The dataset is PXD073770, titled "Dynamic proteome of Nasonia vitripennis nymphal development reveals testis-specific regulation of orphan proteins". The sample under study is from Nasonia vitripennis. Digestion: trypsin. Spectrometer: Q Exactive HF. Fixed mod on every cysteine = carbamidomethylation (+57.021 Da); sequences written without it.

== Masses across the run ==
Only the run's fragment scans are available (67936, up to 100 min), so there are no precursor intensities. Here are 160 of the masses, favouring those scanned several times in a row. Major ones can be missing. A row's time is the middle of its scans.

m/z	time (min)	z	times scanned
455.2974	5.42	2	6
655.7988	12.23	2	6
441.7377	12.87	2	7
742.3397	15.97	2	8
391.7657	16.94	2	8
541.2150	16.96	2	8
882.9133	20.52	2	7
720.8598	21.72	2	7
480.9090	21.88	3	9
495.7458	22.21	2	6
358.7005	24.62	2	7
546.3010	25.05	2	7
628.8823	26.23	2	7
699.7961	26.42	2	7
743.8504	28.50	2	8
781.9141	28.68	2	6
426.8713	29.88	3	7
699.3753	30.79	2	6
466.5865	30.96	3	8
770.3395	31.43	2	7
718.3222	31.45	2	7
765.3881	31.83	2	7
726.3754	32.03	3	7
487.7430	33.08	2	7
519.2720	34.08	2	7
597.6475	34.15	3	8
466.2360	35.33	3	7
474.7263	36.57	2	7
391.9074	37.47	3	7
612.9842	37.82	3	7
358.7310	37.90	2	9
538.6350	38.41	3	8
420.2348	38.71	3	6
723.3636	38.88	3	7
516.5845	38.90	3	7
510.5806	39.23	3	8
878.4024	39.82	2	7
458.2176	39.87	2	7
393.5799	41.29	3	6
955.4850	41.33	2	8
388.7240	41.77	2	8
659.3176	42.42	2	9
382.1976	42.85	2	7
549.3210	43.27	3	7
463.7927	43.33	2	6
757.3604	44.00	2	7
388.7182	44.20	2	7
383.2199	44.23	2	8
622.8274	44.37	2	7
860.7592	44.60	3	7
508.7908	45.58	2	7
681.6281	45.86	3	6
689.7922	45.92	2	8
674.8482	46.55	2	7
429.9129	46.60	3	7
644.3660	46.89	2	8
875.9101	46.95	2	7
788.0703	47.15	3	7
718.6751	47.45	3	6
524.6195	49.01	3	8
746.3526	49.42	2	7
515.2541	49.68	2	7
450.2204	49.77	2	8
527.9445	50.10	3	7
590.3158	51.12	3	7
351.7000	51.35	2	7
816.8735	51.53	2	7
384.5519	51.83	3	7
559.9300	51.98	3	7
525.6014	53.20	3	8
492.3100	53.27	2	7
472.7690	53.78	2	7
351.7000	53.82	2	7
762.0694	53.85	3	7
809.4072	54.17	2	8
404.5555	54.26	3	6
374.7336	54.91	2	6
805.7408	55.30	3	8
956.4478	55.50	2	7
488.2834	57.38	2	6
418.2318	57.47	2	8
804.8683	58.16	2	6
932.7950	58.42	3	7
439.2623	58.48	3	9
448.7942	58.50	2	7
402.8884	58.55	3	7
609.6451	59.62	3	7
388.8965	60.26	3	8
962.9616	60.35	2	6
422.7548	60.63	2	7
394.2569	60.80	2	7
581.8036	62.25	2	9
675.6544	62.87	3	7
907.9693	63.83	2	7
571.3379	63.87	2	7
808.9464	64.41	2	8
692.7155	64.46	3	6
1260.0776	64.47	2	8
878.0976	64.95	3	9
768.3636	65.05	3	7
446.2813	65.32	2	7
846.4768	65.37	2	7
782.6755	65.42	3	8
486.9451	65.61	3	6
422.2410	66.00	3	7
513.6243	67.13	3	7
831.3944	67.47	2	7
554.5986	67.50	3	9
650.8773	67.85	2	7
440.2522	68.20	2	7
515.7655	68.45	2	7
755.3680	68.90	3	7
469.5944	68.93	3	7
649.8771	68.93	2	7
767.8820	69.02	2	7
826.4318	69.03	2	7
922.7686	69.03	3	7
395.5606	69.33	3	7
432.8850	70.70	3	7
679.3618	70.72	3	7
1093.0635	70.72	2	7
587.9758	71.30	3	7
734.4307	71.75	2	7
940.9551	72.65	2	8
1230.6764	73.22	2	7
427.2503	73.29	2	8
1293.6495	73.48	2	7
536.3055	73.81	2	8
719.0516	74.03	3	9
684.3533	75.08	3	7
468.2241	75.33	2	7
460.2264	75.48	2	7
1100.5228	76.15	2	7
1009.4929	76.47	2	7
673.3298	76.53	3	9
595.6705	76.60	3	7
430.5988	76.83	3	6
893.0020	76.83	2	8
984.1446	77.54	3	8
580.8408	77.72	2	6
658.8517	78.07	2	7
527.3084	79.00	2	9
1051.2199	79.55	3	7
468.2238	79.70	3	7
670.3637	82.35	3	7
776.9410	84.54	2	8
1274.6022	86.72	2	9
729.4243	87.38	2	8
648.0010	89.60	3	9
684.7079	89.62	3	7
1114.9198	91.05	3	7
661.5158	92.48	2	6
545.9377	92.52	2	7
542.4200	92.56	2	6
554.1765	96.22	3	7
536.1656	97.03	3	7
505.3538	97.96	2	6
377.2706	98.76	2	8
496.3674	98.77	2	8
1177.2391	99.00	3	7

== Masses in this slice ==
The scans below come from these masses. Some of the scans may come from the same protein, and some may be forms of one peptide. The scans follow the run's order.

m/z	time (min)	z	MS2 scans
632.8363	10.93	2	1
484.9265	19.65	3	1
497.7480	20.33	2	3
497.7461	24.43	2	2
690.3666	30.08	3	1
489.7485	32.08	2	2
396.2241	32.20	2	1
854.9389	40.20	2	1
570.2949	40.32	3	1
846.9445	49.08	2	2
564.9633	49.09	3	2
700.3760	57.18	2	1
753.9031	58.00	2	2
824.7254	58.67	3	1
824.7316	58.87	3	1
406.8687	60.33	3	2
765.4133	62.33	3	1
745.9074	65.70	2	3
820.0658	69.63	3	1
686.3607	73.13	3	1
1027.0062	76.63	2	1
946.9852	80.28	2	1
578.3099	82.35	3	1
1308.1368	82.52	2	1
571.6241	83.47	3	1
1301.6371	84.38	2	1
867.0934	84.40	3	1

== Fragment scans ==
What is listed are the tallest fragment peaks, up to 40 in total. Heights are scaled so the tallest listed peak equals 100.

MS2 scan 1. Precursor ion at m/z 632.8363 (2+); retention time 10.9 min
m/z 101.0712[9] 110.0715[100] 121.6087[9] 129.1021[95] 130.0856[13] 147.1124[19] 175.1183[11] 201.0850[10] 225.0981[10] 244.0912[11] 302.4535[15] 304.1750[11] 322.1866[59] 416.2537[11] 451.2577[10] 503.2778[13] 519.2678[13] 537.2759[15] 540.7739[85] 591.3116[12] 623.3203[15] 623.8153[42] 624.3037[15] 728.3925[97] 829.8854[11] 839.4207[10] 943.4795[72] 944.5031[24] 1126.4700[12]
Interpreted peaks: 147.11 (y1 +K) | 416.25 (y4 +PTA) | 503.28 (y5 +S) | 728.39 (y7 +PQ) | 943.48 (y9 +SQ) | 540.77 (y10^2 +H) | 322.19 (b3 +AIH) | 537.28 (b5 +SQ) | 129.10 (y1-H2O) | 130.09 (y1-NH3) | 839.42 (y8-NH3) | 304.18 (b3-H2O) | 519.27 (b5-H2O) | 225.10 (internal HS) | 101.07 (imm Q) | 110.07 (imm H)
Assignment: AIHSQPQSPTAK, probability 99%

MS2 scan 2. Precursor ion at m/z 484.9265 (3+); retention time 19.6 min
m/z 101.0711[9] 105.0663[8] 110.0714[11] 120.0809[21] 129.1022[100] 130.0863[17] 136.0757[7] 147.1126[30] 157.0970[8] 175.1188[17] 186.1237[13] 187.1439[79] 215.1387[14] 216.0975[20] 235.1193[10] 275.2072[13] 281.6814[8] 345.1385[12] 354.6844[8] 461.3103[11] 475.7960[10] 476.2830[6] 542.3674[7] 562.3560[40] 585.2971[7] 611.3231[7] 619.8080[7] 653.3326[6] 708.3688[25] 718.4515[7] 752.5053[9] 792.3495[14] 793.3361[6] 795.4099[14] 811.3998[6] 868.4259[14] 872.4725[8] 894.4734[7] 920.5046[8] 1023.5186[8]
Interpreted peaks: 147.11 (y1 +K) | 275.21 (y2 +K) | 461.31 (y4 +SV) | 562.36 (y5 +T) | 281.68 (y5^2) | 718.45 (y7 +GV) | 920.50 (y9 +SD) | 186.12 (b2 +GK) | 792.35 (b8) | 129.10 (y1-H2O) | 130.09 (y1-NH3) | 120.08 (imm F)
Assignment: GKEAFSDGVTSVKK, probability 99%

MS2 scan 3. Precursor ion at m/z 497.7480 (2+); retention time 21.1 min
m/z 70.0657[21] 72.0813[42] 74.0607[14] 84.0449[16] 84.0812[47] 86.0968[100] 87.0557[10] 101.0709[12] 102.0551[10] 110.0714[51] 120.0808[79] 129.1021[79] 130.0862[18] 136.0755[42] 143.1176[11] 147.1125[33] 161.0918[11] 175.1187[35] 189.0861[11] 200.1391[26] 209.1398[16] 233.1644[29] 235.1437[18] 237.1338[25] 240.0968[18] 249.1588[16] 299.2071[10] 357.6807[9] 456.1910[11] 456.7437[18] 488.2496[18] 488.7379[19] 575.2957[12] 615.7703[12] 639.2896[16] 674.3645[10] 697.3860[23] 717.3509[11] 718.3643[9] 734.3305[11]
Interpreted peaks: 175.12 (y1 +R) | 639.29 (y5) | 575.30 (y5-CH4SO) | 674.36 (y6-CH4SO) | 240.10 (b2-NH3) | 101.07 (a1) | 488.74 (precursor-H2O^2) | 72.08 (imm V) | 84.04 (imm Q-NH3)
Assignment: QQVSM(+15.99)MVR, probability 25%; alternatively QQVSMM(+15.99)VR, probability 20%; alternatively anything else, probability 55%
The doubt is over which residue is modified.

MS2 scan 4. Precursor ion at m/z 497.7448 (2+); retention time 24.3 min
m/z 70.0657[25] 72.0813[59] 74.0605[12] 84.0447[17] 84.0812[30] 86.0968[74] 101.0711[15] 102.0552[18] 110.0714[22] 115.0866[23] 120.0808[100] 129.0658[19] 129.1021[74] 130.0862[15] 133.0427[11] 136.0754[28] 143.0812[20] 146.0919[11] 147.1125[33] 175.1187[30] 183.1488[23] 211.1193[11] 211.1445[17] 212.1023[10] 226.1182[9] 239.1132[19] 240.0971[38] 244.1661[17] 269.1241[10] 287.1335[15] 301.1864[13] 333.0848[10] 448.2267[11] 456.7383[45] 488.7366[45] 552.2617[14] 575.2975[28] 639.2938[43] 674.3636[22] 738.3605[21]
Interpreted peaks: 175.12 (y1 +R) | 552.26 (y4 +MM(+15.99)V) | 639.29 (y5 +S) | 738.36 (y6 +V) | 575.30 (y5-CH4SO) | 674.36 (y6-CH4SO) | 239.11 (b2-H2O) | 240.10 (b2-NH3) | 101.07 (a1) | 488.74 (precursor-H2O^2) | 72.08 (imm V) | 84.04 (imm Q-NH3)
Assignment: QQVSMM(+15.99)VR, probability 65%; alternatively QQVSM(+15.99)MVR, probability 35%
The doubt is over which residue is modified.

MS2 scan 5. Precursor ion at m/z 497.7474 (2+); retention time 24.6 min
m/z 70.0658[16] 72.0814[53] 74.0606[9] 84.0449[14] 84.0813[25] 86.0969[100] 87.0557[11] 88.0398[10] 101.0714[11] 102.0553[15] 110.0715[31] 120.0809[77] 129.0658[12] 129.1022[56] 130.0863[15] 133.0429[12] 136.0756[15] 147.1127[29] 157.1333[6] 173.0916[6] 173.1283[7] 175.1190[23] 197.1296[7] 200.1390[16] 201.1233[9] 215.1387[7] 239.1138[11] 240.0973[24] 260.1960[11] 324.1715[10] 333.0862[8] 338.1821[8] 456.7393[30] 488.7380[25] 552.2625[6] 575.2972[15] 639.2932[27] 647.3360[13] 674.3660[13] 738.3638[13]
Interpreted peaks: 175.12 (y1 +R) | 552.26 (y4 +MM(+15.99)V) | 639.29 (y5 +S) | 738.36 (y6 +V) | 575.30 (y5-CH4SO) | 674.37 (y6-CH4SO) | 239.11 (b2-H2O) | 240.10 (b2-NH3) | 338.18 (b3-H2O) | 101.07 (a1) | 488.74 (precursor-H2O^2) | 72.08 (imm V) | 84.04 (imm Q-NH3)
Assignment: QQVSMM(+15.99)VR, probability 50%; alternatively QQVSM(+15.99)MVR, probability 40%
The doubt is over which residue is modified.

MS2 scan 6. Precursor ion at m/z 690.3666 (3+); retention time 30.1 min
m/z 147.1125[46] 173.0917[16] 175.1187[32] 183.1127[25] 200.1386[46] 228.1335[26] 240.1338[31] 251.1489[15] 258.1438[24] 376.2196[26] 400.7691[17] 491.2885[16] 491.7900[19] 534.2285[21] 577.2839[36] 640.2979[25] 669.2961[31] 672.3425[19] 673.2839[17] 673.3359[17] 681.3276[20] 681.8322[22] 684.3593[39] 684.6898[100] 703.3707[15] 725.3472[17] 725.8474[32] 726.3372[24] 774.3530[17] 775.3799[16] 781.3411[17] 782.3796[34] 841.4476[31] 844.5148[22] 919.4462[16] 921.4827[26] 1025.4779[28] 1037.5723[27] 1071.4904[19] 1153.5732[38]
Interpreted peaks: 147.11 (y1 +K) | 376.22 (y3 +TQ) | 844.51 (y7) | 491.29 (y8^2 +H) | 703.37 (y12^2) | 921.48 (y16^2) | 228.13 (b2 +QV) | 258.14 (y2-NH3) | 534.23 (b5-NH3) | 1071.49 (b10-NH3) | 669.30 (b12-NH3^2) | 725.35 (b13-H2O^2) | 725.85 (b13-NH3^2) | 782.38 (b14-NH3^2) | 200.14 (a2) | 684.36 (precursor-H2O^3) | 684.69 (precursor-NH3^3) | 251.15 (internal HI) | 491.79 (y8^2 iso1)
Assignment: QVADHIGTEHHEIIITQK, probability 90%

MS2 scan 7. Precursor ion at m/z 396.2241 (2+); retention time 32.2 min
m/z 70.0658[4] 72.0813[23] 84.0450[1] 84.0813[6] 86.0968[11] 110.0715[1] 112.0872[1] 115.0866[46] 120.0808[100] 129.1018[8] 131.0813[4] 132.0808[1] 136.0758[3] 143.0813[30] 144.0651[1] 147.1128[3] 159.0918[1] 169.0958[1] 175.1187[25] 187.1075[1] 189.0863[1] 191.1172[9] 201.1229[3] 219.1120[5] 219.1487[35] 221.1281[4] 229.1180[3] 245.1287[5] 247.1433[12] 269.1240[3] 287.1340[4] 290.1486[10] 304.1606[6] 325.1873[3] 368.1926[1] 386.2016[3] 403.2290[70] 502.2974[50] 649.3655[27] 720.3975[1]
Interpreted peaks: 175.12 (y1 +R) | 304.16 (y2 +E) | 403.23 (y3 +V) | 502.30 (y4 +V) | 649.37 (y5 +F) | 325.19 (y5^2) | 720.40 (y6 +A) | 143.08 (b2 +AA) | 290.15 (b3 +F) | 287.13 (y2-NH3) | 386.20 (y3-NH3) | 115.09 (a2) | 191.12 (internal AF-CO) | 201.12 (internal VE-CO) | 219.11 (internal AF) | 219.15 (internal FV-CO) | 229.12 (internal VE) | 247.14 (internal FV) | 72.08 (imm V) | 84.05 (imm E-H2O) | 112.09 (imm R-NH3) | 120.08 (imm F)
Assignment: AAFVVER, probability 99%

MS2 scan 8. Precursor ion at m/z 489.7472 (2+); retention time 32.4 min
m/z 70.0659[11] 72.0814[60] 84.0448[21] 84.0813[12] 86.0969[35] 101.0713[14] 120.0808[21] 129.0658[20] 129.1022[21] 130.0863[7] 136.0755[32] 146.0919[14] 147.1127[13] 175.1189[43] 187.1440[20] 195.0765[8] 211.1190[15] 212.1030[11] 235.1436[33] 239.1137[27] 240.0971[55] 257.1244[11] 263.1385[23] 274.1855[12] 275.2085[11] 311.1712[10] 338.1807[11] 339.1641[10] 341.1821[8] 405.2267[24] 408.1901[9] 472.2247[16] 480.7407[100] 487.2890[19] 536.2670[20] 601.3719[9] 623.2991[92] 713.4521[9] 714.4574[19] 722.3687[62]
Interpreted peaks: 175.12 (y1 +R) | 274.19 (y2 +V) | 405.23 (y3 +M) | 536.27 (y4 +M) | 623.30 (y5 +S) | 722.37 (y6 +V) | 257.12 (b2 +QQ) | 239.11 (b2-H2O) | 240.10 (b2-NH3) | 338.18 (b3-H2O) | 339.16 (b3-NH3) | 101.07 (a1) | 480.74 (precursor-H2O^2) | 72.08 (imm V) | 84.04 (imm Q-NH3)
Assignment: QQVSMMVR, probability 99%

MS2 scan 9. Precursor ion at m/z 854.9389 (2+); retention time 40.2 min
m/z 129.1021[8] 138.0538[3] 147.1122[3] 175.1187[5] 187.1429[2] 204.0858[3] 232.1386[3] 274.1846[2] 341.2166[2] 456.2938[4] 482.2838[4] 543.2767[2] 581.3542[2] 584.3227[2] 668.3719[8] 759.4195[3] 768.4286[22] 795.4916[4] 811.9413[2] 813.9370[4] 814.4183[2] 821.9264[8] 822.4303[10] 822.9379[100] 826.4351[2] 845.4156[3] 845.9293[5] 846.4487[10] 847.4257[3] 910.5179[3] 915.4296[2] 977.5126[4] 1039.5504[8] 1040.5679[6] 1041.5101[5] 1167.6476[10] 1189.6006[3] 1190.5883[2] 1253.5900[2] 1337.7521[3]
Interpreted peaks: 175.12 (y1 +R) | 1041.51 (y9) | 1253.59 (y11 +PD) | 456.29 (b4) | 668.37 (b6 +PD) | 826.44 (b8 +AS) | 1040.57 (b10 +TL) | 822.94 (precursor-CH4SO^2) | 845.93 (precursor-H2O^2)
Assignment: VLSRPDASTLPSM(+15.99)YR, probability 90%
Further peaks fit a co-eluting peptide: SSPTGIKEDTLVHIGR/2 at m/z 855.46, with 232.14 (y2) | 482.28 (y4) | 543.28 (b6) | 581.35 (y5) | 1039.55 (y9) | 1167.65 (y10) | 1337.75 (y12)

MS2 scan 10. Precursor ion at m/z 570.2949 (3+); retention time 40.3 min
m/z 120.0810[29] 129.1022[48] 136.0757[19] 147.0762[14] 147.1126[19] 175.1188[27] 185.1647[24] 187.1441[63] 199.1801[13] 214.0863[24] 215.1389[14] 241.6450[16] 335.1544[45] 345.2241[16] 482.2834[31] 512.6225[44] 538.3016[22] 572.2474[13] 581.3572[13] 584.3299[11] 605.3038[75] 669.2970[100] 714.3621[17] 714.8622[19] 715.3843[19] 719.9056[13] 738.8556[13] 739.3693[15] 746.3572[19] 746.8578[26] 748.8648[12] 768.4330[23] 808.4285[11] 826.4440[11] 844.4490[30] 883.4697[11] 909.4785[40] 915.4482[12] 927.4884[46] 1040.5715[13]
The same neutral mass as scan 9, in a different charge state and at about the same time. The peaks in common include scan 9's b8, b10 and y1.
Interpreted peaks: 175.12 (y1 +R) | 572.25 (y4 +SM(+15.99)Y) | 669.30 (y5 +P) | 335.15 (y5^2) | 748.86 (y13^2) | 826.44 (b8) | 927.49 (b9 +T) | 1040.57 (b10 +L) | 605.30 (y5-CH4SO) | 808.43 (b8-H2O) | 909.48 (b9-H2O) | 185.16 (a2) | 136.08 (imm Y)
Assignment: VLSRPDASTLPSM(+15.99)YR, probability 90%

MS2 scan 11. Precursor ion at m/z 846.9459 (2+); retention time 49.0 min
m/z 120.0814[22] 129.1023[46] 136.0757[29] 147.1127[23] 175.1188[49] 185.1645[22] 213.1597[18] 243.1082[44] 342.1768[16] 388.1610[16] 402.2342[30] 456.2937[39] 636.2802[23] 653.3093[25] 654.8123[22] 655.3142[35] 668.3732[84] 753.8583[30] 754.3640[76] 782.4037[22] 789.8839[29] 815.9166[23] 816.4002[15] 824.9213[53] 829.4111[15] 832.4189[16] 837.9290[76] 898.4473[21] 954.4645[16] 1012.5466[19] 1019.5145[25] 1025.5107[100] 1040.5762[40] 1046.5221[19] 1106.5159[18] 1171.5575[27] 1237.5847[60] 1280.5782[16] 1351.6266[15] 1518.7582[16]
Relative to scan 10, the neutral mass is about 15.99 Da lighter. Shared peaks include scan 10's b10 and y1. Moved by the same mass: scan 10's y5 to 653.31.
Interpreted peaks: 175.12 (y1 +R) | 653.31 (y5) | 954.46 (y8 +STL) | 1025.51 (y9 +A) | 1237.58 (y11 +PD) | 213.16 (b2 +VL) | 456.29 (b4 +SR) | 668.37 (b6 +PD) | 1040.58 (b10) | 1518.76 (b14) | 636.28 (y5-NH3) | 185.16 (a2) | 837.93 (precursor-H2O^2) | 136.08 (imm Y)
Assignment: VLSRPDASTLPSMYR, probability 90%

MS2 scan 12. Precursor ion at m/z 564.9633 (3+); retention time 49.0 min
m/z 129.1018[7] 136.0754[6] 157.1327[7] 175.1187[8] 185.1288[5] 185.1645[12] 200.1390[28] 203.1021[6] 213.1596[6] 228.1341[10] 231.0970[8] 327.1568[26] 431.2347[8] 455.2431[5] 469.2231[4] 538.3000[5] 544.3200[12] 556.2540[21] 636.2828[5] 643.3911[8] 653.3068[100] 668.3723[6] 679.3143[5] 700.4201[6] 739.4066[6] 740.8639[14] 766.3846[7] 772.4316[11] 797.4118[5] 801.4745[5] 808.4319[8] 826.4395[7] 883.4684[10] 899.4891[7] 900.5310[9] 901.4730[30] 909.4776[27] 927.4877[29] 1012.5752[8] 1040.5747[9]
The same neutral mass as scan 11, at another charge and at about the same time. Shared peaks include that scan's b2, b6, b10, y1 and y5.
Interpreted peaks: 175.12 (y1 +R) | 469.22 (y3 +MY) | 556.25 (y4 +S) | 653.31 (y5 +P) | 327.16 (y5^2) | 766.38 (y6 +L) | 740.86 (y13^2) | 797.41 (y14^2 +L) | 213.16 (b2 +VL) | 668.37 (b6) | 739.41 (b7 +A) | 826.44 (b8 +S) | 927.49 (b9 +T) | 1040.57 (b10 +L) | 636.28 (y5-NH3) | 808.43 (b8-H2O) | 909.48 (b9-H2O) | 455.24 (b9-H2O^2) | 185.16 (a2) | 899.49 (a9) | 1012.58 (a10) | 136.08 (imm Y)
Assignment: VLSRPDASTLPSMYR, probability 99%
Further peaks fit a co-eluting peptide: NIEEVIAQGR/2 at m/z 564.80, with 228.13 (b2) | 431.23 (y4) | 544.32 (y5) | 643.39 (y6) | 772.43 (y7) | 901.47 (y8)

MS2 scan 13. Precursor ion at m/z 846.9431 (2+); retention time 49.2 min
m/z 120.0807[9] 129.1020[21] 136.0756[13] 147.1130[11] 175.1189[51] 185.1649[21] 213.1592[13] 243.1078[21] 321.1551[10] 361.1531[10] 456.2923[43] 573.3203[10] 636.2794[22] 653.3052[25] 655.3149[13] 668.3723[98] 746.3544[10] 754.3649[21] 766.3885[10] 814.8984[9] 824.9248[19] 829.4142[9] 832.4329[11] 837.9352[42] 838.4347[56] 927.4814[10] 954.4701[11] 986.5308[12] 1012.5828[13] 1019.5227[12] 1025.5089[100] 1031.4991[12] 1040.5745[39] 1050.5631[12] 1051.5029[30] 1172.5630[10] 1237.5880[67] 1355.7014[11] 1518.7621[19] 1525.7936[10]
Same neutral mass as scan 12, at another charge and at about the same time. Shared peaks include scan 12's b2, b6, b9, b10, y1, y5 and y6.
Interpreted peaks: 175.12 (y1 +R) | 653.31 (y5) | 766.39 (y6 +L) | 954.47 (y8 +ST) | 1025.51 (y9 +A) | 1237.59 (y11 +PD) | 213.16 (b2 +VL) | 456.29 (b4 +SR) | 668.37 (b6 +PD) | 927.48 (b9 +AST) | 1040.57 (b10 +L) | 1355.70 (b13 +PSM) | 1518.76 (b14 +Y) | 321.16 (y2-NH3) | 636.28 (y5-NH3) | 185.16 (a2) | 1012.58 (a10) | 837.94 (precursor-H2O^2) | 838.43 (precursor-NH3^2) | 136.08 (imm Y)
Assignment: VLSRPDASTLPSMYR, probability 99%

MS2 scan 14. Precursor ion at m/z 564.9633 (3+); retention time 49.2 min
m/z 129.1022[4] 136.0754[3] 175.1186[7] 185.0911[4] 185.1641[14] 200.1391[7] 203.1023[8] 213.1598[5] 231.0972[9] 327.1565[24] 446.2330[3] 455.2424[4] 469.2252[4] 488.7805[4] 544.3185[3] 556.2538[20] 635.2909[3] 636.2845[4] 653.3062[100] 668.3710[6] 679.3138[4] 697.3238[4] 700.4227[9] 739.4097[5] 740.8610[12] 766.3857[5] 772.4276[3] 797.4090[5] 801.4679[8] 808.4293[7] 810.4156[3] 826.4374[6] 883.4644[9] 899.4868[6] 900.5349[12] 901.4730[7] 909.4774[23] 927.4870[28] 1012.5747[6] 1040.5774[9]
The same precursor as scan 12 and at about the same time. Recurring here: that scan's y1, y3, y4, y5, y5^2, y6, y13^2 and y14^2.
Interpreted peaks: 175.12 (y1 +R) | 469.23 (y3 +MY) | 556.25 (y4 +S) | 653.31 (y5 +P) | 327.16 (y5^2) | 766.39 (y6 +L) | 740.86 (y13^2) | 797.41 (y14^2 +L) | 213.16 (b2 +VL) | 668.37 (b6) | 739.41 (b7 +A) | 826.44 (b8 +S) | 927.49 (b9 +T) | 1040.58 (b10 +L) | 635.29 (y5-H2O) | 636.28 (y5-NH3) | 808.43 (b8-H2O) | 909.48 (b9-H2O) | 455.24 (b9-H2O^2) | 185.16 (a2) | 899.49 (a9) | 1012.57 (a10) | 185.09 (internal PS) | 136.08 (imm Y)
Assignment: VLSRPDASTLPSMYR, probability 99%

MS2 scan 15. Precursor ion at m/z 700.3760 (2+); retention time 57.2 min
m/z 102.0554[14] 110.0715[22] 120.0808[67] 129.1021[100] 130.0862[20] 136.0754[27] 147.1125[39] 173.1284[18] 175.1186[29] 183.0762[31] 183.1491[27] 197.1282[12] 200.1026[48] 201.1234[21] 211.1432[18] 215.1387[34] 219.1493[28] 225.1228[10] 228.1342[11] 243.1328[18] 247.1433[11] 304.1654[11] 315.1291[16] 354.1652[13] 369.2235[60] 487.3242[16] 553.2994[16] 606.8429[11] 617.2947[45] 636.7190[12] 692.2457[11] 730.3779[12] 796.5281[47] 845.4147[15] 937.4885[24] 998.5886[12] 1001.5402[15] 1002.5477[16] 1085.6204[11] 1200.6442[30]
Interpreted peaks: 147.11 (y1 +K) | 487.32 (y4 +QIV) | 796.53 (y7 +PIV) | 998.59 (y9 +SD) | 1085.62 (y10 +S) | 1200.64 (y11 +D) | 200.10 (b2 +AQ) | 315.13 (b3 +D) | 129.10 (y1-H2O) | 130.09 (y1-NH3) | 183.08 (b2-NH3)
Assignment: AQDSSDPIVQIVK, probability 99%

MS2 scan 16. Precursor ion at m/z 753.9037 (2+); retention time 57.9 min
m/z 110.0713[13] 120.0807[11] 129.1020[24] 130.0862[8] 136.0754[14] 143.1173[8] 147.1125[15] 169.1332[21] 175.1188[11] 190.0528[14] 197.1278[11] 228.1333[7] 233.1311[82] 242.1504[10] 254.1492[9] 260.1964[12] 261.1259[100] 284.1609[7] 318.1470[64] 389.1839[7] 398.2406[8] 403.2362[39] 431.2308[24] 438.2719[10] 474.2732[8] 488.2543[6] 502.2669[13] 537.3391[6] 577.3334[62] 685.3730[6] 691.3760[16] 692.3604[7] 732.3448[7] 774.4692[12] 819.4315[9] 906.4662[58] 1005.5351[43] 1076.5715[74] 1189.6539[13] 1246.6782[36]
Interpreted peaks: 147.11 (y1 +K) | 260.20 (y2 +L) | 577.33 (y5 +PGY) | 691.38 (y6 +N) | 819.43 (y7 +Q) | 906.47 (y8 +S) | 1005.54 (y9 +V) | 1076.57 (y10 +A) | 1189.65 (y11 +I) | 1246.68 (y12 +G) | 261.13 (b2 +M(+15.99)L) | 318.15 (b3 +G) | 431.23 (b4 +I) | 502.27 (b5 +A) | 129.10 (y1-H2O) | 130.09 (y1-NH3) | 197.13 (b2-CH4SO) | 254.15 (b3-CH4SO) | 438.27 (b5-CH4SO) | 537.34 (b6-CH4SO) | 233.13 (a2) | 403.24 (a4) | 474.27 (a5) | 242.15 (internal GIA) | 136.08 (imm Y)
Assignment: M(+15.99)LGIAVSQNPGYLK, probability 99%

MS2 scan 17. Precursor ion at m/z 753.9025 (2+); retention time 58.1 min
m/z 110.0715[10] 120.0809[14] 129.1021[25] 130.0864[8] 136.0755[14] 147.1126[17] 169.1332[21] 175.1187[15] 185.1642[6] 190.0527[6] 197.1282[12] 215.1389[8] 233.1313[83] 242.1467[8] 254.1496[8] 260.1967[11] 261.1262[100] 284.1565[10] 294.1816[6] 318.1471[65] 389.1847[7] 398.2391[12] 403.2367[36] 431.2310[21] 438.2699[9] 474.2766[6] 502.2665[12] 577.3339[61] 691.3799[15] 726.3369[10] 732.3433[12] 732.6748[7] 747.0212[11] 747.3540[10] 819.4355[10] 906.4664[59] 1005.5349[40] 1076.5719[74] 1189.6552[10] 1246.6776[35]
Same precursor as scan 16 and at about the same time. The peaks in common include that scan's y5, y6, y7, y8, y9, y10, y11 and y12.
Interpreted peaks: 147.11 (y1 +K) | 260.20 (y2 +L) | 577.33 (y5 +PGY) | 691.38 (y6 +N) | 819.44 (y7 +Q) | 906.47 (y8 +S) | 1005.53 (y9 +V) | 1076.57 (y10 +A) | 1189.66 (y11 +I) | 1246.68 (y12 +G) | 261.13 (b2 +M(+15.99)L) | 318.15 (b3 +G) | 431.23 (b4 +I) | 502.27 (b5 +A) | 129.10 (y1-H2O) | 130.09 (y1-NH3) | 197.13 (b2-CH4SO) | 254.15 (b3-CH4SO) | 438.27 (b5-CH4SO) | 233.13 (a2) | 403.24 (a4) | 474.28 (a5) | 136.08 (imm Y)
Assignment: M(+15.99)LGIAVSQNPGYLK, probability 99%

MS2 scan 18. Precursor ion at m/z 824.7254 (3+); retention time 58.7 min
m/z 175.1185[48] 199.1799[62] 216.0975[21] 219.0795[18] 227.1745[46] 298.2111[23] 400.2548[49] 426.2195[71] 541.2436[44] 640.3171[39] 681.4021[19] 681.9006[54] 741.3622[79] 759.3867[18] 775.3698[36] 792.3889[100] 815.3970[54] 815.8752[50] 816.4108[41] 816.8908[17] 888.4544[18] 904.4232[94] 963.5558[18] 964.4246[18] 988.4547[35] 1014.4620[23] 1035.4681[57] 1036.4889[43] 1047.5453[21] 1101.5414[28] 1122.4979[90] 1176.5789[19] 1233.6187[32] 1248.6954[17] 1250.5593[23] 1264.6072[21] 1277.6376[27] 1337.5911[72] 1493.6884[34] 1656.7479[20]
Interpreted peaks: 175.12 (y1 +R) | 426.22 (y4 +GGH) | 541.24 (y5 +D) | 640.32 (y6 +V) | 741.36 (y7 +T) | 904.42 (y8 +Y) | 1035.47 (y9 +M) | 1122.50 (y10 +S) | 1250.56 (y11 +Q) | 1337.59 (y12 +S) | 1493.69 (y14 +GV) | 1656.75 (y15 +Y) | 1014.46 (y20^2) | 227.17 (b2 +IL) | 298.21 (b3 +A) | 199.18 (a2) | 216.10 (internal SQ) | 219.08 (internal AM(+15.99))
Assignment: ILAM(+15.99)TGAAAYGVSQSMYTVDGGHR, probability 99%
Further peaks fit a co-eluting peptide: LGDVYINDAFGTAHR/2 at m/z 824.91, with 759.39 (y7) | 988.45 (y9) | 1101.54 (y10) | 1264.61 (y11)

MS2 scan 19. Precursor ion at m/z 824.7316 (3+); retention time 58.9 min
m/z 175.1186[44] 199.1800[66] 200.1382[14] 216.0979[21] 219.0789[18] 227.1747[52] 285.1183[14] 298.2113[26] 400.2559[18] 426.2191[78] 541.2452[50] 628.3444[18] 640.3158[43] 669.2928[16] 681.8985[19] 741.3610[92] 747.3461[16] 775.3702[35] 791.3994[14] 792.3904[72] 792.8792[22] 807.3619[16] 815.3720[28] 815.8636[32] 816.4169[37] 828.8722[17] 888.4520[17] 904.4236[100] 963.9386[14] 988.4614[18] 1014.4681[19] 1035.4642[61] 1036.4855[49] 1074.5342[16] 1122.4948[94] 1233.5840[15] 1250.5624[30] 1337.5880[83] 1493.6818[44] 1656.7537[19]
Same precursor as scan 18 and at about the same time. Recurring here: scan 18's y7, y8, y9, y10, y11, y12, y14 and y20^2.
Interpreted peaks: 175.12 (y1 +R) | 426.22 (y4 +GGH) | 541.25 (y5 +D) | 640.32 (y6 +V) | 741.36 (y7 +T) | 904.42 (y8 +Y) | 1035.46 (y9 +M) | 1122.49 (y10 +S) | 1250.56 (y11 +Q) | 1337.59 (y12 +S) | 669.29 (y12^2) | 1493.68 (y14 +GV) | 747.35 (y14^2) | 828.87 (y15^2 +Y) | 963.94 (y19^2) | 1014.47 (y20^2 +T) | 227.17 (b2 +IL) | 298.21 (b3 +A) | 199.18 (a2) | 216.10 (internal SQ) | 219.08 (internal AM(+15.99))
Assignment: ILAM(+15.99)TGAAAYGVSQSMYTVDGGHR, probability 90%

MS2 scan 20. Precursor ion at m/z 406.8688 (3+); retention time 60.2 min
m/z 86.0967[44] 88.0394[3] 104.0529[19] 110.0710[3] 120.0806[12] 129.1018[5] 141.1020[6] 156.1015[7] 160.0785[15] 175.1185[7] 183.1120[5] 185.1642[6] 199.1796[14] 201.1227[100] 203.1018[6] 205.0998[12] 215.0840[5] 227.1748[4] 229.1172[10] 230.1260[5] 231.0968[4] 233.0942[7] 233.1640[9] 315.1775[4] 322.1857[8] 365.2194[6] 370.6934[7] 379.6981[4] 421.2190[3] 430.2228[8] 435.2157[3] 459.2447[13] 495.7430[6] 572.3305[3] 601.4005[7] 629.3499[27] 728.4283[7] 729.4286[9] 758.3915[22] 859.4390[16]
Interpreted peaks: 175.12 (y1 +R) | 322.19 (y2 +F) | 459.24 (y3 +H) | 230.13 (y3^2) | 572.33 (y4 +L) | 629.35 (y5 +G) | 315.18 (y5^2) | 758.39 (y6 +E) | 379.70 (y6^2) | 859.44 (y7 +T) | 430.22 (y7^2) | 495.74 (y8^2 +M) | 229.12 (b2 +DI) | 370.69 (y6-H2O^2) | 421.22 (y7-H2O^2) | 88.04 (a1) | 201.12 (a2) | 203.10 (internal TE-CO) | 205.10 (internal MT-CO) | 215.08 (internal MT-H2O) | 231.10 (internal TE) | 233.09 (internal MT) | 86.10 (imm L/I) | 104.05 (imm M) | 110.07 (imm H) | 120.08 (imm F)
Assignment: DIMTEGLHFR, probability 99%

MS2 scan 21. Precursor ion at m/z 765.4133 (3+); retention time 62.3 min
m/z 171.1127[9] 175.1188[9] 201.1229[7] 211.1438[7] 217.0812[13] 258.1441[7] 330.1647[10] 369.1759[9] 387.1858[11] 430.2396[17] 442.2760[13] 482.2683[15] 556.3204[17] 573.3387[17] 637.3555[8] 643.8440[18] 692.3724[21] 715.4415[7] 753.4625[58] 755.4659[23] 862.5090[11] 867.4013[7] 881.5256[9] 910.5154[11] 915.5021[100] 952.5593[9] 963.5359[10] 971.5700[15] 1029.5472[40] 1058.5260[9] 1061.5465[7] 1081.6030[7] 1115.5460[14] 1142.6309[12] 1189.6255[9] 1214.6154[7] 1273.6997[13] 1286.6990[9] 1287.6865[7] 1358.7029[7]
Interpreted peaks: none
Assignment: none found
Seems to contain ions of: AVSELNPYVNPIGR/2 at m/z 764.91, with 171.11 (b2) | 175.12 (y1) | 258.14 (b3) | 387.19 (b4) | 442.28 (y4) | 556.32 (y5) | 915.50 (y8) | 1029.55 (y9) | 1142.63 (y10) | 1358.70 (y12)

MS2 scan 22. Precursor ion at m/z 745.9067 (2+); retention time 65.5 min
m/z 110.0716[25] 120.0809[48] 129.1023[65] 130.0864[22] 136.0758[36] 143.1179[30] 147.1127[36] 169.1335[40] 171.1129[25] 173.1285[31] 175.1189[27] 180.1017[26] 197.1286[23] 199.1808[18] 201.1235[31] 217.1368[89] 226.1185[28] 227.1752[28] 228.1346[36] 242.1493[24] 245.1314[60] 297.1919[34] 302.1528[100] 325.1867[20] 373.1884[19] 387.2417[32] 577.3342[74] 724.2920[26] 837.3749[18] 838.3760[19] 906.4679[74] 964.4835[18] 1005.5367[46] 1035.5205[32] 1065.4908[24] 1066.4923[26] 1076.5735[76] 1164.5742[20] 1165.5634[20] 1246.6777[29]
Compared with scan 17, the neutral mass is about 15.99 Da lighter. Recurring here: that scan's y1, y5, y8, y9, y10 and y12. Moved by the same mass: that scan's b2 to 245.13, b3 to 302.15.
Interpreted peaks: 147.11 (y1 +K) | 577.33 (y5) | 906.47 (y8 +SQN) | 1005.54 (y9 +V) | 1076.57 (y10 +A) | 1246.68 (y12 +GI) | 245.13 (b2 +ML) | 302.15 (b3 +G) | 129.10 (y1-H2O) | 130.09 (y1-NH3) | 217.14 (a2) | 143.12 (internal LG-CO) | 171.11 (internal LG) | 242.15 (internal GIA) | 136.08 (imm Y)
Assignment: MLGIAVSQNPGYLK, probability 99%

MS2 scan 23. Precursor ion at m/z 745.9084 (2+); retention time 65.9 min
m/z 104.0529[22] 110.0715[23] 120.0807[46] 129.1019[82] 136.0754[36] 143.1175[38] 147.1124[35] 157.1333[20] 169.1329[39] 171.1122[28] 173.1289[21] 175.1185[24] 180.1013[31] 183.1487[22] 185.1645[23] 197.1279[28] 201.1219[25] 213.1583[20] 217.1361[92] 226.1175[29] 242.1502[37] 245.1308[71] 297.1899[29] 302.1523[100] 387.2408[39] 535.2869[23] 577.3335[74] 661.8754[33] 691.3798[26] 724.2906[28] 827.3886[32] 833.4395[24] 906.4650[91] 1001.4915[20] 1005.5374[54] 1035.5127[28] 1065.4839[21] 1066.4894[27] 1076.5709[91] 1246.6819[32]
The same precursor as scan 22 and at about the same time. The peaks in common include that scan's b2, b3, y1, y5, y8, y9, y10 and y12.
Interpreted peaks: 147.11 (y1 +K) | 577.33 (y5) | 691.38 (y6 +N) | 906.47 (y8 +SQ) | 1005.54 (y9 +V) | 1076.57 (y10 +A) | 1246.68 (y12 +GI) | 245.13 (b2 +ML) | 302.15 (b3 +G) | 129.10 (y1-H2O) | 217.14 (a2) | 143.12 (internal LG-CO) | 171.11 (internal LG) | 242.15 (internal GIA) | 104.05 (imm M) | 136.08 (imm Y)
Assignment: MLGIAVSQNPGYLK, probability 99%

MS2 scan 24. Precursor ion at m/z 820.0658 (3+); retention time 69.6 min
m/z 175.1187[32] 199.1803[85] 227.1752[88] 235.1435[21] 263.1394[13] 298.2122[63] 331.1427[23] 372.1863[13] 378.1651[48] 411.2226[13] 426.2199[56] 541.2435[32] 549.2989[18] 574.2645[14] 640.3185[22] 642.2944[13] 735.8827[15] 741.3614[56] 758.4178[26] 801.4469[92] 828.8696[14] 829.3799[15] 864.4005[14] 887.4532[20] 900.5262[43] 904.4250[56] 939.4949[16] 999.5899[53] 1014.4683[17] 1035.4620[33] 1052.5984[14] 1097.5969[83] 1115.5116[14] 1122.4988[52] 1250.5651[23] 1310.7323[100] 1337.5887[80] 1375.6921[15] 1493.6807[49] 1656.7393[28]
Interpreted peaks: 175.12 (y1 +R) | 426.22 (y4 +GGH) | 541.24 (y5 +D) | 640.32 (y6 +V) | 741.36 (y7 +T) | 904.43 (y8 +Y) | 1035.46 (y9 +M) | 1122.50 (y10 +S) | 1250.57 (y11 +Q) | 1337.59 (y12 +S) | 1493.68 (y14 +GV) | 1656.74 (y15 +Y) | 828.87 (y15^2) | 864.40 (y16^2 +A) | 1014.47 (y20^2) | 1115.51 (y22^2 +AM) | 227.18 (b2 +IL) | 298.21 (b3 +A) | 199.18 (a2) | 372.19 (internal GVSQ)
Assignment: ILAMTGAAAYGVSQSMYTVDGGHR as its M+2 isotope, probability 99%

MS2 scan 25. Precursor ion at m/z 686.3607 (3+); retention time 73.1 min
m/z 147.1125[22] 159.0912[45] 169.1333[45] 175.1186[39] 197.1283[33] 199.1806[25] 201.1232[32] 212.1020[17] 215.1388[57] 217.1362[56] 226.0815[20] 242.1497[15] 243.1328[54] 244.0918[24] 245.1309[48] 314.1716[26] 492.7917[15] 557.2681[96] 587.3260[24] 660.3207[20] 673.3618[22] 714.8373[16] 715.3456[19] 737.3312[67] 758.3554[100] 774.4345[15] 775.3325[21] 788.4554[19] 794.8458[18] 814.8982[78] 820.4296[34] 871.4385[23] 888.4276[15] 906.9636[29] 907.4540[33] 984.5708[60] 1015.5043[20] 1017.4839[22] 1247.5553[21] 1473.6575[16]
Interpreted peaks: 175.12 (y1 +R) | 557.27 (y8^2) | 714.84 (y11^2 +VTD) | 758.36 (y12^2 +S) | 814.90 (y13^2 +L) | 871.44 (y14^2 +L) | 906.96 (y15^2 +A) | 243.13 (b2 +EL) | 314.17 (b3 +A) | 215.14 (a2) | 715.35 (y11^2 iso1)
Assignment: ELALLSVTDPEREYTYR as its M+2 isotope, probability 90%

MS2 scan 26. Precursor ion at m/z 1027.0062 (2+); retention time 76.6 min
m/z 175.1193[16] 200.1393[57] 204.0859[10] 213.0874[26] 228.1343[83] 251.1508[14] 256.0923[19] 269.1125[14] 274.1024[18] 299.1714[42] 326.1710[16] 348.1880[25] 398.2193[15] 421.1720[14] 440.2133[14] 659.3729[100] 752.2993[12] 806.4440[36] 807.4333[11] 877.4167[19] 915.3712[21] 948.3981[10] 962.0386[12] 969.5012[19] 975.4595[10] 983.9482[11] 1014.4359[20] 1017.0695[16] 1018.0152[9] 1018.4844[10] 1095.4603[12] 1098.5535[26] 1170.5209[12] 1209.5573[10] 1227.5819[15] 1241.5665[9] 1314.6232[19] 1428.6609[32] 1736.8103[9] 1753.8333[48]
Interpreted peaks: 348.19 (y3 +NSK) | 659.37 (y6 +PTL) | 806.44 (y7 +F) | 969.50 (y8 +Y) | 1098.55 (y9 +E) | 1227.58 (y10 +E) | 1314.62 (y11 +S) | 1428.66 (y12 +N) | 1753.83 (y15 +PDI) | 877.42 (y15^2) | 228.13 (b2 +NI) | 299.17 (b3 +A) | 1736.81 (y15-NH3) | 200.14 (a2) | 213.09 (internal PD) | 326.17 (internal PDI) | 440.21 (internal PDIN)
Assignment: NIAPDINSEEYFPTLNSK as its M+1 isotope, probability 99%

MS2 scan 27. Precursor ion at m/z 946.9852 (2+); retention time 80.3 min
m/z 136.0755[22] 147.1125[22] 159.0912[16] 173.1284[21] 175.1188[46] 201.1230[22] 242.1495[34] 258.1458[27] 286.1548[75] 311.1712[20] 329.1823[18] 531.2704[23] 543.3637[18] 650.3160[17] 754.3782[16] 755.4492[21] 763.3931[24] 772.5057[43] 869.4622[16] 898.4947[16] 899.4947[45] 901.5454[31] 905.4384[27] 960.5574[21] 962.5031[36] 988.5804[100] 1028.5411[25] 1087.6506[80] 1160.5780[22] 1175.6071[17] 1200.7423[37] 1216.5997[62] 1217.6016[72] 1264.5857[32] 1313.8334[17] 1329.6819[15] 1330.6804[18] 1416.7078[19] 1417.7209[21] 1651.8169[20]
Interpreted peaks: 175.12 (y1 +R) | 543.36 (y5) | 755.45 (y7 +PD) | 899.49 (y9 +GS) | 1028.54 (y10 +E) | 1216.60 (y12 +GM) | 1329.68 (y13 +I) | 1416.71 (y14 +S) | 242.15 (b2 +IQ) | 329.18 (b3 +S) | 311.17 (b3-H2O) | 258.15 (internal SIG) | 1217.60 (y12 iso1) | 1330.68 (y13 iso1) | 1417.72 (y14 iso1)
Assignment: IQSFSIGMEGSPDILAAR as its M+1 isotope, probability 99%

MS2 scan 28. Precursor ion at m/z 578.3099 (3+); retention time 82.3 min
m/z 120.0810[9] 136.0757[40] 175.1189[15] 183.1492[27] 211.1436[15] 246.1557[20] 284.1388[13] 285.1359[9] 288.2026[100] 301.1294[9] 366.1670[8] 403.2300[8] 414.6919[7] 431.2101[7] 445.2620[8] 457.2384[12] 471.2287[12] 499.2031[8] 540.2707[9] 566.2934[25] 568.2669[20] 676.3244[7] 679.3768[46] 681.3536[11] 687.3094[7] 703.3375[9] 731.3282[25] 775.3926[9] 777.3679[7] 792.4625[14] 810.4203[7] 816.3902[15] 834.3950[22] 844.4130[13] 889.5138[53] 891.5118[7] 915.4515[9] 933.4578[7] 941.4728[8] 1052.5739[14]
Interpreted peaks: 175.12 (y1 +R) | 288.20 (y2 +I) | 403.23 (y3 +D) | 566.29 (y4 +Y) | 679.38 (y5 +I) | 792.46 (y6 +I) | 889.51 (y7 +P) | 445.26 (y7^2) | 1052.57 (y8 +Y) | 810.42 (y12^2) | 211.14 (b2 +IP) | 681.35 (b5 +WFH) | 844.41 (b6 +Y) | 941.47 (b7 +P) | 183.15 (a2) | 284.14 (internal PW) | 285.14 (internal FH) | 301.13 (internal HY) | 431.21 (internal PWF) | 568.27 (internal PWFH) | 731.33 (internal PWFHY) | 120.08 (imm F) | 136.08 (imm Y)
Assignment: IPWFHYPIIYDIR, probability 99%
Further peaks fit a co-eluting peptide: ENCIAVIVGTVTDDAR/3 at m/z 578.29, with 246.16 (y2) | 676.32 (y6) | 687.31 (b6) | 777.37 (y7) | 834.40 (y8) | 933.46 (y9)

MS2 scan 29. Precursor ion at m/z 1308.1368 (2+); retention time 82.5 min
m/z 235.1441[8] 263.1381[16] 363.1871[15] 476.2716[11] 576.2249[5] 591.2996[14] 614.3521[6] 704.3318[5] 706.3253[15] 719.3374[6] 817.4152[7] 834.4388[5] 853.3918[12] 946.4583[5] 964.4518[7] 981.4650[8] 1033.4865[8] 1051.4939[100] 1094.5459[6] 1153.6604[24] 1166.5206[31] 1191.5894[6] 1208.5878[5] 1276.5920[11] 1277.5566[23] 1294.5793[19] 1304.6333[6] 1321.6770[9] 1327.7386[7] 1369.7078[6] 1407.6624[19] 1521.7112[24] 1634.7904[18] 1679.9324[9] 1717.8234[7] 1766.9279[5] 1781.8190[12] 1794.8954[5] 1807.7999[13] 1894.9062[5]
Interpreted peaks: 363.19 (y3 +SEK) | 476.27 (y4 +L) | 591.30 (y5 +D) | 706.33 (y6 +D) | 853.39 (y7 +F) | 1051.49 (y9 +PT) | 1166.52 (y10 +D) | 1294.58 (y11 +Q) | 1407.66 (y12 +I) | 704.33 (y12^2) | 1521.71 (y13 +N) | 1634.79 (y14 +L) | 1781.82 (y15 +M(+15.99)) | 1894.91 (y16 +L) | 263.14 (b2 +VY) | 834.44 (b8) | 981.47 (b9 +M(+15.99)) | 1094.55 (b10 +L) | 1208.59 (b11 +N) | 1321.68 (b12 +I) | 1033.49 (y9-H2O) | 1277.56 (y11-NH3) | 1717.82 (y15-CH4SO) | 817.42 (b8-NH3) | 964.45 (b9-NH3) | 235.14 (a2)
Assignment: VYLSGNSLM(+15.99)LNIQDPTFDDLSEK, probability 99%

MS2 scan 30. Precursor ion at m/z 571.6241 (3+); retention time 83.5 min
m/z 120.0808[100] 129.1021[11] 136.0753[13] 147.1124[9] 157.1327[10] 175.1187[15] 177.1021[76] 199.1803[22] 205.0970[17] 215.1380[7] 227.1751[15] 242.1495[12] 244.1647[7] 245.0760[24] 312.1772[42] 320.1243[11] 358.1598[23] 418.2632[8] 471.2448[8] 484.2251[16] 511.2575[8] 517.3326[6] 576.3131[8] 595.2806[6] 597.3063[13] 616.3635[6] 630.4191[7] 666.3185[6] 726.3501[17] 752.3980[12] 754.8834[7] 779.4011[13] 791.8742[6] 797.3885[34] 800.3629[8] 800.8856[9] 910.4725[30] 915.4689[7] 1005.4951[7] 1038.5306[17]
Interpreted peaks: 175.12 (y1 +R) | 312.18 (y2 +H) | 484.23 (y4 +GD) | 597.31 (y5 +I) | 726.35 (y6 +E) | 797.39 (y7 +A) | 910.47 (y8 +L) | 1038.53 (y9 +Q) | 576.31 (y10^2 +L) | 754.88 (y13^2 +DEL) | 205.10 (b2 +GF) | 320.12 (b3 +D) | 511.26 (y9-NH3^2) | 177.10 (a2) | 199.18 (internal LL-CO) | 227.18 (internal LL) | 242.15 (internal LQ) | 245.08 (internal DE) | 358.16 (internal DEL) | 471.24 (internal DELL) | 120.08 (imm F)
Assignment: GFDELLQLAEIGDHR, probability 99%

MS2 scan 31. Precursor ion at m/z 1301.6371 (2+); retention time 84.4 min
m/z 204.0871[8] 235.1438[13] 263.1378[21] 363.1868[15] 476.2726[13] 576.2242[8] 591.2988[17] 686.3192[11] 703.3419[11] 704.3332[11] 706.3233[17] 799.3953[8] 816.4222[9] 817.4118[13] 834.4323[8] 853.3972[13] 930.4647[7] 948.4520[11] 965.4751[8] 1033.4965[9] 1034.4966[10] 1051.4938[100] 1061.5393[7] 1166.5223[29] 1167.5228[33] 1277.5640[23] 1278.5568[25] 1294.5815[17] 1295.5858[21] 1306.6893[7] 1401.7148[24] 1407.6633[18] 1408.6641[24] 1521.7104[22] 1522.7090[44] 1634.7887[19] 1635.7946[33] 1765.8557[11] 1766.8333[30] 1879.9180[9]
Interpreted peaks: 363.19 (y3 +SEK) | 476.27 (y4 +L) | 591.30 (y5 +D) | 706.32 (y6 +D) | 853.40 (y7 +F) | 1051.49 (y9 +PT) | 1166.52 (y10 +D) | 1294.58 (y11 +Q) | 1407.66 (y12 +I) | 704.33 (y12^2) | 1521.71 (y13 +N) | 1634.79 (y14 +L) | 263.14 (b2 +VY) | 834.43 (b8) | 965.48 (b9 +M) | 1033.50 (y9-H2O) | 1277.56 (y11-NH3) | 703.34 (b7-H2O) | 816.42 (b8-H2O) | 817.41 (b8-NH3) | 948.45 (b9-NH3) | 1061.54 (b10-NH3) | 235.14 (a2) | 1034.50 (y9-H2O iso1) | 1167.52 (y10 iso1) | 1278.56 (y11-NH3 iso1) | 1295.59 (y11 iso1) | 1408.66 (y12 iso1) | 1522.71 (y13 iso1) | 1635.79 (y14 iso1)
Assignment: VYLSGNSLMLNIQDPTFDDLSEK as its M+3 isotope, probability 95%

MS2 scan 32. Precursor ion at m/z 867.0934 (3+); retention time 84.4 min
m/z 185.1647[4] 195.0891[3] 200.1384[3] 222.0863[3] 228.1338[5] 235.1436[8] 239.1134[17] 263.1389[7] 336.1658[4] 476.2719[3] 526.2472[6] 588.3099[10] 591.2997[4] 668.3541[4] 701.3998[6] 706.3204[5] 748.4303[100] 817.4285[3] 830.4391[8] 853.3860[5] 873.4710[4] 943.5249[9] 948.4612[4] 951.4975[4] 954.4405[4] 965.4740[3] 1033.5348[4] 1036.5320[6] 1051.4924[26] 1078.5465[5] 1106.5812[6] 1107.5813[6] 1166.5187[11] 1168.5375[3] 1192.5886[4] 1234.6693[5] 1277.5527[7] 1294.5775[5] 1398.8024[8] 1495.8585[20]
Compared with scan 29, the neutral mass is about 16.00 Da lighter. The peaks in common include scan 29's b2, y4, y5, y6, y7, y9, y10 and y11. Moved by the same mass: scan 29's b9 to 965.47, b10 to 1078.55, b11 to 1192.59.
Interpreted peaks: 476.27 (y4) | 591.30 (y5 +D) | 706.32 (y6 +D) | 853.39 (y7 +F) | 954.44 (y8 +T) | 1051.49 (y9 +P) | 526.25 (y9^2) | 1166.52 (y10 +D) | 1294.58 (y11 +Q) | 263.14 (b2 +VY) | 965.47 (b9) | 1078.55 (b10 +L) | 1192.59 (b11 +N) | 1277.55 (y11-NH3) | 948.46 (b9-NH3) | 235.14 (a2)
Assignment: VYLSGNSLMLNIQDPTFDDLSEK, probability 99%
Further peaks fit a co-eluting peptide: VLDEEMKEAFNNAYLELGGLGER/3 at m/z 866.42, with 588.31 (y6) | 830.44 (y8) | 943.52 (y9) | 1106.58 (y10)

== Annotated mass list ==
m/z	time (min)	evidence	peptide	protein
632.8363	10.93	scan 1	AIHSQPQSPTAK	4'-phosphopantetheine phosphatase (A0A7M7H294)
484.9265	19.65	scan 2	GKEAFSDGVTSVKK	Asparagine synthetase [glutamine-hydrolyzing] (A0A7M7J4Y6)
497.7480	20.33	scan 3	QQVSM(+15.99)MVR (only a guess)	Prohibitin (A0A7M7Q587), if the peptide is right
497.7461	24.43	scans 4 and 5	QQVSMM(+15.99)VR (site uncertain)	Prohibitin (A0A7M7Q587)
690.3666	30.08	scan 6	QVADHIGTEHHEIIITQK	Asparagine synthetase [glutamine-hydrolyzing] (A0A7M7J4Y6)
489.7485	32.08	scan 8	QQVSMMVR	Prohibitin (A0A7M7Q587)
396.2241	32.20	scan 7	AAFVVER	Prohibitin (A0A7M7Q587)
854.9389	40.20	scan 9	VLSRPDASTLPSM(+15.99)YR	Prohibitin (A0A7M7Q587)
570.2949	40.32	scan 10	VLSRPDASTLPSM(+15.99)YR	Prohibitin (A0A7M7Q587)
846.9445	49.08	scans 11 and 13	VLSRPDASTLPSMYR	Prohibitin (A0A7M7Q587)
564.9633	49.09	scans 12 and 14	VLSRPDASTLPSMYR	Prohibitin (A0A7M7Q587)
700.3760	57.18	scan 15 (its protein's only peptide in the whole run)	AQDSSDPIVQIVK	Nucleoporin NSP1-like C-terminal domain-containing protein (A0A7M7G8N0) (rests on one peptide)
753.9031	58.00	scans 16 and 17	M(+15.99)LGIAVSQNPGYLK	Prohibitin (A0A7M7Q587)
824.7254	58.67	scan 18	ILAM(+15.99)TGAAAYGVSQSMYTVDGGHR	Prohibitin (A0A7M7Q587)
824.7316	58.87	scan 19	ILAM(+15.99)TGAAAYGVSQSMYTVDGGHR	Prohibitin (A0A7M7Q587)
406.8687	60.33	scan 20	DIMTEGLHFR	Prohibitin (A0A7M7Q587)
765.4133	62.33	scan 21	not assigned	-
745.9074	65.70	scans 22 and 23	MLGIAVSQNPGYLK	Prohibitin (A0A7M7Q587)
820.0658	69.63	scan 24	ILAMTGAAAYGVSQSMYTVDGGHR as its M+2 isotope	Prohibitin (A0A7M7Q587)
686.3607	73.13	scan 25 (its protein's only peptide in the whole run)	ELALLSVTDPEREYTYR as its M+2 isotope	Nucleoporin NSP1-like C-terminal domain-containing protein (A0A7M7G8N0) (rests on one peptide)
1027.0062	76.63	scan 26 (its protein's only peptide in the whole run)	NIAPDINSEEYFPTLNSK as its M+1 isotope	Protein CDV3 homolog (A0A7M7GFK5) (rests on one peptide)
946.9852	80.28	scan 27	IQSFSIGMEGSPDILAAR as its M+1 isotope	Asparagine synthetase [glutamine-hydrolyzing] (A0A7M7J4Y6)
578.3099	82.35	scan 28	IPWFHYPIIYDIR	Prohibitin (A0A7M7Q587)
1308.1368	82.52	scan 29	VYLSGNSLM(+15.99)LNIQDPTFDDLSEK	Prohibitin (A0A7M7Q587)
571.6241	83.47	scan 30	GFDELLQLAEIGDHR	4'-phosphopantetheine phosphatase (A0A7M7H294)
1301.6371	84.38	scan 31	VYLSGNSLMLNIQDPTFDDLSEK as its M+3 isotope	Prohibitin (A0A7M7Q587)
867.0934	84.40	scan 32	VYLSGNSLMLNIQDPTFDDLSEK	Prohibitin (A0A7M7Q587)

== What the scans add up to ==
- Scans 1 and 30: 2 peptides of 4'-phosphopantetheine phosphatase (A0A7M7H294). These scans cover residues 229-243 and 462-473 of its 831 residues.
- Scans 2, 6 and 27: 3 peptides of Asparagine synthetase [glutamine-hydrolyzing] (100113652, A0A7M7J4Y6). These scans cover residues 280-315 and 463-476 of its 560 residues.
- Scans 4, 5, 7, 8, 9, 10, 11, 12, 13, 14, 16, 17, 18, 19, 20, 22, 23, 24, 28, 29, 31 and 32: 8 peptides of Prohibitin (A0A7M7Q587). These scans cover residues 26-49, 62-84, 108-122, 158-165, 210-216, 237-250 and 271-293 of its 298 residues. Scan 3 may belong here too.
- Scans 15 and 25: 2 peptides of Nucleoporin NSP1-like C-terminal domain-containing protein (100122884, A0A7M7G8N0). These scans cover residues 260-276 and 305-317 of its 363 residues.